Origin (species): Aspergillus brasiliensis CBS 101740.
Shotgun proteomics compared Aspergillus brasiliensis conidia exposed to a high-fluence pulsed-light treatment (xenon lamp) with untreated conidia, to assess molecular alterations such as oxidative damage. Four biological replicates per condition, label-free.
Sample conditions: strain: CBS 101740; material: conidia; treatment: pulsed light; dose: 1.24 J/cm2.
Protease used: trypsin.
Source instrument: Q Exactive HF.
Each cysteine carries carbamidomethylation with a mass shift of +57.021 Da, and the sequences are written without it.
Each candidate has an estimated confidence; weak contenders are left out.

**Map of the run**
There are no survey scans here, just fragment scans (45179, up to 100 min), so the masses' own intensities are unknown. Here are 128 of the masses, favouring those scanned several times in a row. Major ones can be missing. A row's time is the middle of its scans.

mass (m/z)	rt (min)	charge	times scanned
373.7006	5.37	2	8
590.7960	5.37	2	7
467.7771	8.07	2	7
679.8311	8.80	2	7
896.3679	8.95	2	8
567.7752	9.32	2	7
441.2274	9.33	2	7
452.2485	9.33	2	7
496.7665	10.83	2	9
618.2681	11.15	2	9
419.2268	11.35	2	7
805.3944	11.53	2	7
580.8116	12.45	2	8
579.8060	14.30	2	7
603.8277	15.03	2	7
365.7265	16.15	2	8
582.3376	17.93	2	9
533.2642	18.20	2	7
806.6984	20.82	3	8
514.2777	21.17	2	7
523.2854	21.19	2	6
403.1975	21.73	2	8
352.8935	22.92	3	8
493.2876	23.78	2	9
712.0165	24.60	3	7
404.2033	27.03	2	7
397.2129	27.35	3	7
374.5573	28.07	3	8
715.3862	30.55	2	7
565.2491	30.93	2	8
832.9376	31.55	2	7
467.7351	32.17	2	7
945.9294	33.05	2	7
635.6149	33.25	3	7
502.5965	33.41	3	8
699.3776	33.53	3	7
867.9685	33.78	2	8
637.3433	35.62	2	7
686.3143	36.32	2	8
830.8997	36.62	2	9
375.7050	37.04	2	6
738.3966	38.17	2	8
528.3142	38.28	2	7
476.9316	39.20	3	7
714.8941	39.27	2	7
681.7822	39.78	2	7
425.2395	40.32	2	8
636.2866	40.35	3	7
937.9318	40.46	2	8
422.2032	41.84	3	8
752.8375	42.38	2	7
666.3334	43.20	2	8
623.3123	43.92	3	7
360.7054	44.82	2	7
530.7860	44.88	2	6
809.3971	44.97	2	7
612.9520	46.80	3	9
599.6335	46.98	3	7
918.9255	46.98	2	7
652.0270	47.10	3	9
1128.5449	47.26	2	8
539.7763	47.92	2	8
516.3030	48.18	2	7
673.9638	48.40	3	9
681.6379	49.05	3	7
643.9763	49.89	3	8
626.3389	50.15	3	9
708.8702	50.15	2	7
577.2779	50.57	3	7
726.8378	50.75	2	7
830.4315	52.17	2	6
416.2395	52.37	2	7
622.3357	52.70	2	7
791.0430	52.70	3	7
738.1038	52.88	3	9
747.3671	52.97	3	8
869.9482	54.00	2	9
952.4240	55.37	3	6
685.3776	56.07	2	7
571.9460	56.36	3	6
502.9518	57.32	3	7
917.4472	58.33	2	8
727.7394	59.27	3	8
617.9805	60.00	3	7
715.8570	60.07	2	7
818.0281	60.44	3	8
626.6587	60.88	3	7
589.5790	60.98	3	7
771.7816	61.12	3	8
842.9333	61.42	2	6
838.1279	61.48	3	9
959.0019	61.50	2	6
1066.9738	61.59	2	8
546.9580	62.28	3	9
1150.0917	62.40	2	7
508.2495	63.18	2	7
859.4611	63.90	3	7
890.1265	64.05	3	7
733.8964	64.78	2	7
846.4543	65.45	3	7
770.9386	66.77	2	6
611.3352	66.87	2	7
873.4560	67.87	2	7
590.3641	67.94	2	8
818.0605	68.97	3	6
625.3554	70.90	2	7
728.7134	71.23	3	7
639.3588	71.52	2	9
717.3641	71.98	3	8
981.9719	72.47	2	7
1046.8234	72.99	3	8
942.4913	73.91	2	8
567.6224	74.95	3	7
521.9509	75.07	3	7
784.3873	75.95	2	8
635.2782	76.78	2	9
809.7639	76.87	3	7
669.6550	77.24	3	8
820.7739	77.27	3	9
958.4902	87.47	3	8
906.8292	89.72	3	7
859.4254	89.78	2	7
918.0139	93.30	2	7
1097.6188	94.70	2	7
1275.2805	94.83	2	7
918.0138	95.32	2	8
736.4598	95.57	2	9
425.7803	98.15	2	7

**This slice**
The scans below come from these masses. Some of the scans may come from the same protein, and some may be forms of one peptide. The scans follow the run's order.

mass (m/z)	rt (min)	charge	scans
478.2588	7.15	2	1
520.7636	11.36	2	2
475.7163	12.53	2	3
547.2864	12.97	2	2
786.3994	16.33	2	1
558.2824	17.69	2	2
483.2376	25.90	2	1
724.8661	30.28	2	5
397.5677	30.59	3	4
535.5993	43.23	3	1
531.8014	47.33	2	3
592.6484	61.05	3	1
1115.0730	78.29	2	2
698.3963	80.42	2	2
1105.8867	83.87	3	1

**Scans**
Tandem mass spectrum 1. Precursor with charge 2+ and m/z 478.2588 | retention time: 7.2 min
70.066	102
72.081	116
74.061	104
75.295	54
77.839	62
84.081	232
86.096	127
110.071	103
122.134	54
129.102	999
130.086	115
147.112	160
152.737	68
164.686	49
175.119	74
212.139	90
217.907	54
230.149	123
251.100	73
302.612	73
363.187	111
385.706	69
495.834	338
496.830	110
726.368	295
Top candidate: TKSYLSEK
ID confidence: high
Protein: Uncharacterized protein (ASPBRDRAFT_119451, A0A1L9USW0)
Ion assignments:
129.102	y1-18
726.368	y6
84.081	immonium K-17
147.112	y1
86.096	immonium L/I
230.149	b2
130.086	y1-17
363.187	y3
74.061	a1
212.139	b2-18

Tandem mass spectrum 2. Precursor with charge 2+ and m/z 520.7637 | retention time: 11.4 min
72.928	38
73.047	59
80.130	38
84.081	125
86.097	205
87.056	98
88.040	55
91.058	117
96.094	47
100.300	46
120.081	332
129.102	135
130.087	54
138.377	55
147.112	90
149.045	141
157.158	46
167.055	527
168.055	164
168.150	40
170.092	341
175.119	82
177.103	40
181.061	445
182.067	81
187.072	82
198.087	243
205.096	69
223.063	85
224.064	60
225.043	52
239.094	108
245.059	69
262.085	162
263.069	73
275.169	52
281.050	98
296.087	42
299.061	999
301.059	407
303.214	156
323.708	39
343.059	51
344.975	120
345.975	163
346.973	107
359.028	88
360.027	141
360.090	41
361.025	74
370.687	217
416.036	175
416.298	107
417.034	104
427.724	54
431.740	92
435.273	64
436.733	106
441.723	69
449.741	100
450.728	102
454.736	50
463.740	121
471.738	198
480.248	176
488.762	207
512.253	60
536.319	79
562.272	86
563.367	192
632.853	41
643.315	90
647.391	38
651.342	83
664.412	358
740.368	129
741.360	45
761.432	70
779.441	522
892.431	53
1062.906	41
Top candidate: NM[+15.9949]DTFIRK
ID confidence: very high
Protein: Uncharacterized protein (ASPBRDRAFT_119451, A0A1L9USW0)
Ion assignments:
779.441	y6
664.412	y5
120.081	immonium F
198.087	b2-64
488.762	p-64^2+
86.097	immonium L/I
563.367	y4
262.085	b2
303.214	y2
129.102	y1-18
84.081	immonium K-17
463.740	y7^2+
416.298	y3
87.056	a1
431.740	y7-64^2+
147.112	y1
761.432	y6-18
245.059	b2-17
512.253	p-17^2+
88.040	immonium D
130.087	y1-17
454.736	y7-18^2+
360.090	b3-17
323.708	y5-18^2+
647.391	y5-17

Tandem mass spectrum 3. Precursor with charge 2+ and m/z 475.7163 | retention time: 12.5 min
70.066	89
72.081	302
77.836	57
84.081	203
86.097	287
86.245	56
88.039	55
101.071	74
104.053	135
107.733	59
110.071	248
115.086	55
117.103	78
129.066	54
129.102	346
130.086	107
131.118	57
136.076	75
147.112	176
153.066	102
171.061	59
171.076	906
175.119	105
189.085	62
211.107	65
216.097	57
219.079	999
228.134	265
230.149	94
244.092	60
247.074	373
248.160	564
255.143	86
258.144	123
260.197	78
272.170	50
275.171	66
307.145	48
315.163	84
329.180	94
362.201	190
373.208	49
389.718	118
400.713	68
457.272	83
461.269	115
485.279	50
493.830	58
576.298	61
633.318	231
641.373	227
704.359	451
Top candidate: DMAGDVSQK
ID confidence: very high
Protein: Uncharacterized protein (ASPBRDRAFT_119451, A0A1L9USW0)
Ion assignments:
219.079	a2
704.359	y7
247.074	b2
129.102	y1-18
72.081	immonium V
633.318	y6
84.081	immonium K-17
362.201	y3
147.112	y1
104.053	immonium M
258.144	y2-17
461.269	y4
130.086	y1-17
315.163	internal VSQ
101.071	immonium Q
275.171	y2
576.298	y5
244.092	internal AGD
88.039	a1

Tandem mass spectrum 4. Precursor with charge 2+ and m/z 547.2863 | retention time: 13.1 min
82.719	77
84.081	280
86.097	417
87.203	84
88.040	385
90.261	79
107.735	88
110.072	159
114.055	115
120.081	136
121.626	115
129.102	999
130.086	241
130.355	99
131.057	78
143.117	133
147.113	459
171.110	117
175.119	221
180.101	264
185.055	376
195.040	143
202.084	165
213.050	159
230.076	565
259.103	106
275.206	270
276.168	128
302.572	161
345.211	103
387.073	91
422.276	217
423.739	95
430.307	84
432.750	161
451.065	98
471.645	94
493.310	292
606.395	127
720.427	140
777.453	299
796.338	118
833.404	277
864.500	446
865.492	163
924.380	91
Top candidate: DNSGNIAFKK
ID confidence: very high
Protein: Uncharacterized protein (ASPBRDRAFT_119451, A0A1L9USW0)
Ion assignments:
129.102	y1-18
230.076	b2
147.113	y1
864.500	y8
86.097	immonium L/I
88.040	a1
777.453	y7
493.310	y4
84.081	immonium K-17
275.206	y2
130.086	y1-17
422.276	y3
202.084	a2
432.750	y8^2+
213.050	b2-17
720.427	y6
120.081	immonium F
276.168	internal FK
606.395	y5
259.103	internal NSG
423.739	y8-18^2+

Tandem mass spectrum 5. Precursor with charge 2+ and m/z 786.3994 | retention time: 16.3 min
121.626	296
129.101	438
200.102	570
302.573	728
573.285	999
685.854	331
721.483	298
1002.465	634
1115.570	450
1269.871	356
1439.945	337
Top candidate: AQEKISENVPEEAK
ID confidence: high
Protein: Uncharacterized protein (ASPBRDRAFT_119451, A0A1L9USW0)
Ion assignments:
573.285	y5
1002.465	y9
200.102	b2
1115.570	y10
129.101	y1-18

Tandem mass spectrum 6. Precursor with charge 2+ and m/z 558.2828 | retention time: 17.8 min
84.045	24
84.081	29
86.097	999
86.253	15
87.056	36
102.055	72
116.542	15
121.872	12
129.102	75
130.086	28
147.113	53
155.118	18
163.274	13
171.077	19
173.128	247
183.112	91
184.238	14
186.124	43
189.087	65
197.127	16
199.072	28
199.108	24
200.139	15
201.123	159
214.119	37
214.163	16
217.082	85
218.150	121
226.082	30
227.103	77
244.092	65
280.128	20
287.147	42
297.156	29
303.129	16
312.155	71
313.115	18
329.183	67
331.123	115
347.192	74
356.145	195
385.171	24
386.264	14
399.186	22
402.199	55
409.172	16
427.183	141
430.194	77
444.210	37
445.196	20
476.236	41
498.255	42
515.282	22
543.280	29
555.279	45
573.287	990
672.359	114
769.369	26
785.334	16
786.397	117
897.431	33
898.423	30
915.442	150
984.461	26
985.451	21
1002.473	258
Top candidate: ISENVPEEAK
ID confidence: very high
Protein: Uncharacterized protein (ASPBRDRAFT_119451, A0A1L9USW0)
Ion assignments:
86.097	immonium L/I
573.287	y5
1002.473	y9
173.128	a2
356.145	internal PEE
201.123	b2
915.442	y8
427.183	b4-17
218.150	y2
786.397	y7
331.123	internal SEN
672.359	y6
183.112	b2-18
217.082	internal SE
430.194	internal SENV
227.103	internal PE
129.102	y1-18
347.192	y3
102.055	immonium E
312.155	b3-18
329.183	y3-18
244.092	internal EN
189.087	internal SE-28
147.113	y1
555.279	y5-18
186.124	internal NV-28
287.147	y5^2+
476.236	y4
214.119	internal NV
444.210	b4
87.056	immonium N
897.431	y8-18
898.423	b8
226.082	internal EN-18
543.280	b5
84.081	immonium K-17
130.086	y1-17
199.072	internal SE-18
769.369	b7
984.461	y9-18
84.045	immonium E-18
199.108	internal PE-28
515.282	a5
985.451	y9-17
313.115	internal SEN-18
197.127	internal VP
200.139	y2-18

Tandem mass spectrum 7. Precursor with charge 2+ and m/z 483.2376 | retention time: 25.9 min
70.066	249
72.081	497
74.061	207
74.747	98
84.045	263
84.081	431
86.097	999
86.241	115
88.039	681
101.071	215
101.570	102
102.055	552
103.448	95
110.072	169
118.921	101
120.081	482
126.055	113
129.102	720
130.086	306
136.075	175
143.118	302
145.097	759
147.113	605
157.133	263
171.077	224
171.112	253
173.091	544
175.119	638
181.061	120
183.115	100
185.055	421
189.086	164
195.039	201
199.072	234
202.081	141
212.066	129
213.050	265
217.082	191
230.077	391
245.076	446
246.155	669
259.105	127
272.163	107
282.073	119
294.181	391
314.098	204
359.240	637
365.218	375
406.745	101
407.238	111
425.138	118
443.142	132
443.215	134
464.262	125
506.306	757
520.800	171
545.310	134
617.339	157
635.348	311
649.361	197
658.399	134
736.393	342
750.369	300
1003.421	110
Against scan 4, the neutral mass is about 128.10 Da lighter. Recurring here: that scan's b2 and y1. Shifted by that mass: that scan's y3 to 294.181 (y2 here), y4 to 365.218 (y3 here), y7 to 649.361 (y6 here), y8 to 736.393 (y7 here).
Top candidate: DNSGNIAFK
ID confidence: very high
Protein: Uncharacterized protein (ASPBRDRAFT_119451, A0A1L9USW0)
Ion assignments:
86.097	immonium L/I
129.102	y1-18
88.039	a1
147.113	y1
120.081	immonium F
84.081	immonium K-17
230.077	b2
294.181	y2
365.218	y3
736.393	y7
130.086	y1-17
213.050	b2-17
649.361	y6
202.081	a2
212.066	b2-18
259.105	internal NSG

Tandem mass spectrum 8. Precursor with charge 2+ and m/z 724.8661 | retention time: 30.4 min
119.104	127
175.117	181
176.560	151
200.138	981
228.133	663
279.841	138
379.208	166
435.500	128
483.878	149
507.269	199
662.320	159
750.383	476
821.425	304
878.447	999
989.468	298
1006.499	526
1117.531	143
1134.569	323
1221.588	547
Top candidate: NLSQQGAGSVQGFR
ID confidence: very high
Protein: Uncharacterized protein (ASPBRDRAFT_119451, A0A1L9USW0)
Ion assignments:
878.447	y9
200.138	a2
228.133	b2
1221.588	y12
1006.499	y10
750.383	y7
1134.569	y11
821.425	y8
989.468	y10-17
507.269	y4
175.117	y1
379.208	y3
1117.531	y11-17

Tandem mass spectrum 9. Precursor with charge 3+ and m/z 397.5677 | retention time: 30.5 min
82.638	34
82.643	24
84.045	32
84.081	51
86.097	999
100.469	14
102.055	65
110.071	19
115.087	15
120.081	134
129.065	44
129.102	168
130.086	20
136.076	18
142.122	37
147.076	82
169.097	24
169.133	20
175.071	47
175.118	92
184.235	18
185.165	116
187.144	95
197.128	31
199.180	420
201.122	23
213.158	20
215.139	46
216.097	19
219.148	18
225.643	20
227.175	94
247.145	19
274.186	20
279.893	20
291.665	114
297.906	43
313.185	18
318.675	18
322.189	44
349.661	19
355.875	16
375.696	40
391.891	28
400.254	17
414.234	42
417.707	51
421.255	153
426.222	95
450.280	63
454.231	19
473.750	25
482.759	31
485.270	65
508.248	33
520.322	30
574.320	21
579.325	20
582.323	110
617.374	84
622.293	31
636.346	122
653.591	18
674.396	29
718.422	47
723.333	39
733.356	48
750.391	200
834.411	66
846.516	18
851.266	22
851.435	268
Top candidate: LLITNGEFRK
ID confidence: very high
Protein: Uncharacterized protein (ASPBRDRAFT_119451, A0A1L9USW0)
Ion assignments:
86.097	immonium L/I
199.180	a2
851.435	y7
750.391	y6
129.102	y1-18
120.081	immonium F
636.346	y5
187.144	internal IT-28
426.222	y7^2+
227.175	b2
834.411	y7-17
102.055	immonium E
450.280	y3
417.707	y7-17^2+
84.081	immonium K-17
733.356	y6-17
215.139	internal IT
375.696	y6^2+
84.045	immonium E-18
197.128	internal IT-18
482.759	y8^2+
391.891	p-17^3+
473.750	y8-18^2+
579.325	y4
225.643	y3^2+
130.086	y1-17
216.097	internal TN
318.675	y5^2+

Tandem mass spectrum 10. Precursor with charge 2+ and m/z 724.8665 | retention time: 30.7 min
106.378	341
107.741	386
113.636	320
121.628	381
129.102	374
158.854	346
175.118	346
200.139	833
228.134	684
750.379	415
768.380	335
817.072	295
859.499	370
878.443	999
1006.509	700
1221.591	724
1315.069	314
Same precursor as scan 8 and at about the same time. Recurring here: scan 8's b2, y1, y7, y9, y10 and y12.
Top candidate: NLSQQGAGSVQGFR
ID confidence: high
Protein: Uncharacterized protein (ASPBRDRAFT_119451, A0A1L9USW0)
Ion assignments:
878.443	y9
200.139	a2
1221.591	y12
1006.509	y10
228.134	b2
750.379	y7
175.118	y1

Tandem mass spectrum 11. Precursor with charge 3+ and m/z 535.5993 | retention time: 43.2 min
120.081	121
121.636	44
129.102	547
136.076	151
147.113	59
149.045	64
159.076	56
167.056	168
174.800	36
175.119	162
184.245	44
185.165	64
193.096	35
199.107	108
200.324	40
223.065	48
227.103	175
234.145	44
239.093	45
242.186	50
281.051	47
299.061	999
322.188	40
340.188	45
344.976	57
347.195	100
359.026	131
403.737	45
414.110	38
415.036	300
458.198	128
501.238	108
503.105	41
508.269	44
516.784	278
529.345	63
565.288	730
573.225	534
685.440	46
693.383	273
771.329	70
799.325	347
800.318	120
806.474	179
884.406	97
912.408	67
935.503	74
Top candidate: DADRDPELKGWFR
ID confidence: very high
Protein: Uncharacterized protein (ASPBRDRAFT_119451, A0A1L9USW0)
Ion assignments:
565.288	y4
573.225	b5
799.325	b7
516.784	y8^2+
693.383	y5
806.474	y6
227.103	internal PE
175.119	y1
458.198	b4
120.081	immonium F
199.107	internal PE-28
347.195	y5^2+
884.406	a8
935.503	y7
771.329	a7
912.408	b8
159.076	a2
242.186	internal LK
403.737	y6^2+
340.188	internal PEL
508.269	y3
322.188	y2

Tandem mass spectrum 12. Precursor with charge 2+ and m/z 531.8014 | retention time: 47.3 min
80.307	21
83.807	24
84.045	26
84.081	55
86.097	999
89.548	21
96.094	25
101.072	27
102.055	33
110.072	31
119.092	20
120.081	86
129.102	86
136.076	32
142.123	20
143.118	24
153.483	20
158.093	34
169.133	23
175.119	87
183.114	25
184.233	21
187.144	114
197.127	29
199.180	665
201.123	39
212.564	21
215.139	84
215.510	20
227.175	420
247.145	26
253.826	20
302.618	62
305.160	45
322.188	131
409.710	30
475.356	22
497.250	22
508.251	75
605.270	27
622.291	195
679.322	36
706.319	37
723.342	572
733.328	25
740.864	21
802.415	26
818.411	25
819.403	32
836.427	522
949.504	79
Relative to scan 9, this peptide measures about 128.09 Da lighter. The peaks in common include scan 9's b2. Moved by the same mass: scan 9's y3 to 322.188 (y2 here), y5 to 508.251 (y4 here), y6 to 622.291 (y5 here), y7 to 723.342 (y6 here).
Top candidate: LLITNGEFR
ID confidence: very high
Protein: Uncharacterized protein (ASPBRDRAFT_119451, A0A1L9USW0)
Ion assignments:
86.097	immonium L/I
199.180	a2
723.342	y6
836.427	y7
227.175	b2
622.291	y5
322.188	y2
187.144	internal IT-28
175.119	y1
120.081	immonium F
215.139	internal IT
949.504	y8
508.251	y4
305.160	y2-17
706.319	y6-17
158.093	y1-17
102.055	immonium E
819.403	y7-17
409.710	y7-18^2+
197.127	internal IT-18
605.270	y5-17
84.045	immonium E-18
818.411	y7-18

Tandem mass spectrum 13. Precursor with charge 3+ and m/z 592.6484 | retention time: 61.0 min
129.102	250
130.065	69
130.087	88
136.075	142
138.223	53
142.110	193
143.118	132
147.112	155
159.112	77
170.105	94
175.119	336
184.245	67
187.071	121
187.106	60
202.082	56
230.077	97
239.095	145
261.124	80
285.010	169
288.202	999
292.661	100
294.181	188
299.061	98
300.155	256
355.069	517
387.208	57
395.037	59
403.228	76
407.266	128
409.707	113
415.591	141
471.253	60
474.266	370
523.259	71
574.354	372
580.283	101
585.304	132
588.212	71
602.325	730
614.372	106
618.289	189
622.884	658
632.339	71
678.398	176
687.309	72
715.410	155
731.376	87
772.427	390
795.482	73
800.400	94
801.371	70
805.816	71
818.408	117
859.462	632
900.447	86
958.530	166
Top candidate: DNKIM[+15.9949]ISVSGIQADLR
ID confidence: very high
Protein: Uncharacterized protein (ASPBRDRAFT_119451, A0A1L9USW0)
Ion assignments:
288.202	y2
602.325	y5
859.462	y8
772.427	y7
474.266	y4
175.119	y1
300.155	internal ADL
618.289	b5
958.530	y9
715.410	y6
585.304	y5-17
187.071	internal AD
818.408	b7
409.707	b7^2+
292.661	y5-18^2+
230.077	b2
800.400	b7-18
731.376	b6
900.447	b8-17
261.124	internal IM[+15.9949]
159.112	internal SV-28
403.228	y3
187.106	internal SV
471.253	b4
202.082	a2

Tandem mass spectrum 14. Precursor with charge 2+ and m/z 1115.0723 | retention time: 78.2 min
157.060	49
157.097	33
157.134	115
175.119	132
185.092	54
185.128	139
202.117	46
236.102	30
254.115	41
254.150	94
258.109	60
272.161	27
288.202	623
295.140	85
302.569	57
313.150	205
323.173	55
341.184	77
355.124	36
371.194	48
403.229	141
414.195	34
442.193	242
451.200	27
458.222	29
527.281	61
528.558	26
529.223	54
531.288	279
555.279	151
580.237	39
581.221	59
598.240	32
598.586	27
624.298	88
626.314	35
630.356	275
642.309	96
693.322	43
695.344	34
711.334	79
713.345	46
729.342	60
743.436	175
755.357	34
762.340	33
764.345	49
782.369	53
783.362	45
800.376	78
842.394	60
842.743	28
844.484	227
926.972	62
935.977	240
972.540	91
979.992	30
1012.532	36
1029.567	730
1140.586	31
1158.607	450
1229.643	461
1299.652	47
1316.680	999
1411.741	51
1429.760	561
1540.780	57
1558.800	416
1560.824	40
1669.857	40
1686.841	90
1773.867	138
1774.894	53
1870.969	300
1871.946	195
Top candidate: ALSSPSQELSAEGQTLVQDLR
ID confidence: very high
Protein: Uncharacterized protein (ASPBRDRAFT_119451, A0A1L9USW0)
Ion assignments:
1316.680	y12
1029.567	y9
288.202	y2
1429.760	y13
1229.643	y11
1158.607	y10
1558.800	y14
1870.969	y17
531.288	y4
630.356	y5
442.193	internal PSQE
935.977	y17^2+
844.484	y7
313.150	internal PSQ
743.436	y6
555.279	internal PSQEL
403.229	y3
185.128	b2
175.119	y1
157.134	a2
642.309	internal PSQELS
254.150	b3-18
972.540	y8
1686.841	y15
295.140	internal PSQ-18
800.376	b8
341.184	b4-18
926.972	y17-18^2+
258.109	internal QE
1540.780	y14-18
185.092	internal SP
782.369	b8-18
1411.741	y13-18
371.194	internal QEL
1299.652	y12-17
1012.532	y9-17
157.097	internal SP-28
1140.586	y10-18
458.222	internal SQEL
272.161	b3

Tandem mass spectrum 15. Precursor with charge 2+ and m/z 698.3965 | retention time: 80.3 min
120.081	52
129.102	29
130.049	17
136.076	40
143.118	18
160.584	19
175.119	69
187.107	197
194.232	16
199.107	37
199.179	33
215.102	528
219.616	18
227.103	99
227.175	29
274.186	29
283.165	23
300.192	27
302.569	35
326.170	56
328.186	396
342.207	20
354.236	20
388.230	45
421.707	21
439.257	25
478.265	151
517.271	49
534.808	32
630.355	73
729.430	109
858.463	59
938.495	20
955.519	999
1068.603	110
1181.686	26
Top candidate: DVILPEVLENVR
ID confidence: very high
Protein: Uncharacterized protein (ASPBRDRAFT_119451, A0A1L9USW0)
Ion assignments:
955.519	y8
215.102	b2
328.186	b3
187.107	a2
478.265	y8^2+
1068.603	y9
729.430	y6
227.103	internal PE
630.355	y5
175.119	y1
858.463	y7
326.170	internal PEV
517.271	y4
388.230	y3
199.107	internal PE-28
199.179	internal IL-28
534.808	y9^2+
227.175	internal IL
274.186	y2
300.192	a3
1181.686	y10
439.257	internal LPEV
938.495	y8-17

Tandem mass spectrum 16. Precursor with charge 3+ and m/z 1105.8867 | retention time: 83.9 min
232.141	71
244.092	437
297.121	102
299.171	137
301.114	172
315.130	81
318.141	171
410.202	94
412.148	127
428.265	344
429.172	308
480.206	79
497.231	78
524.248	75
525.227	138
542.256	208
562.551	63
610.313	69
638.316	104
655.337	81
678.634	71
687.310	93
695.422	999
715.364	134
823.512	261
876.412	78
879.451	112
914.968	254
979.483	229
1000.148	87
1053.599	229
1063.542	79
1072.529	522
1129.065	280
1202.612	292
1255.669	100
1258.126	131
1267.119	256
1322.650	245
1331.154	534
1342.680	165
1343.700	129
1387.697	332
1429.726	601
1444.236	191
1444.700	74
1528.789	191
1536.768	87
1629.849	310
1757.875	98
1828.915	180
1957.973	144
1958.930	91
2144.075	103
Top candidate: NEGQLLQEFLWEAQTVSSSDTEKPGLPVGR
ID confidence: very high
Protein: Uncharacterized protein (ASPBRDRAFT_119451, A0A1L9USW0)
Ion assignments:
695.422	y7
1429.726	y14
1331.154	y24^2+
1072.529	y20^2+
244.092	b2
428.265	y4
1387.697	y25^2+
1629.849	y16
429.172	b4
1202.612	y22^2+
1129.065	y21^2+
823.512	y8
1267.119	y23^2+
914.968	y18^2+
1322.650	y24-17^2+
979.483	y19^2+
1053.599	y10
542.256	b5
1444.236	y26^2+
1528.789	y15
1828.915	y18
301.114	b3
1342.680	y13
1957.973	y19
525.227	b5-17
299.171	internal GQL
715.364	y14^2+
1258.126	y23-18^2+
412.148	b4-17
879.451	y17^2+
638.316	b6-17
2144.075	y20
1255.669	y12
1757.875	y17
1536.768	y28^2+
315.130	internal EGQ
655.337	b6
1063.542	y20-18^2+
524.248	b5-18
1444.700	b26^2+
232.141	y2

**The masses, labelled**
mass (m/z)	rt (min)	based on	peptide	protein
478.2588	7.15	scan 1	TKSYLSEK	Uncharacterized protein (A0A1L9USW0)
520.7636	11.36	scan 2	NM[+15.9949]DTFIRK	Uncharacterized protein (A0A1L9USW0)
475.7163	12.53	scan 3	DMAGDVSQK	Uncharacterized protein (A0A1L9USW0)
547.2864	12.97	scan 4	DNSGNIAFKK	Uncharacterized protein (A0A1L9USW0)
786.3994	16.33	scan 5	AQEKISENVPEEAK	Uncharacterized protein (A0A1L9USW0)
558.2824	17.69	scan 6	ISENVPEEAK	Uncharacterized protein (A0A1L9USW0)
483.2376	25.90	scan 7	DNSGNIAFK	Uncharacterized protein (A0A1L9USW0)
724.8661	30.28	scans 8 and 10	NLSQQGAGSVQGFR	Uncharacterized protein (A0A1L9USW0)
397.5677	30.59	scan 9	LLITNGEFRK	Uncharacterized protein (A0A1L9USW0)
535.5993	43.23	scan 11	DADRDPELKGWFR	Uncharacterized protein (A0A1L9USW0)
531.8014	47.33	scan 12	LLITNGEFR	Uncharacterized protein (A0A1L9USW0)
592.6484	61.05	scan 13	DNKIM[+15.9949]ISVSGIQADLR	Uncharacterized protein (A0A1L9USW0)
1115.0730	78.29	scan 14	ALSSPSQELSAEGQTLVQDLR	Uncharacterized protein (A0A1L9USW0)
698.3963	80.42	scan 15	DVILPEVLENVR	Uncharacterized protein (A0A1L9USW0)
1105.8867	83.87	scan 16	NEGQLLQEFLWEAQTVSSSDTEKPGLPVGR	Uncharacterized protein (A0A1L9USW0)

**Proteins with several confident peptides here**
- Scans 1, 2, 3, 4, 5, 6, 7, 8, 9, 10, 11, 12, 13, 14, 15 and 16: 15 peptides of Uncharacterized protein (ASPBRDRAFT_119451, A0A1L9USW0). These scans cover residues 55-75, 89-118, 138-147, 158-166, 250-263, 273-280, 326-339, 377-397, 470-479, 487-498 and 551-566 of its 909 residues.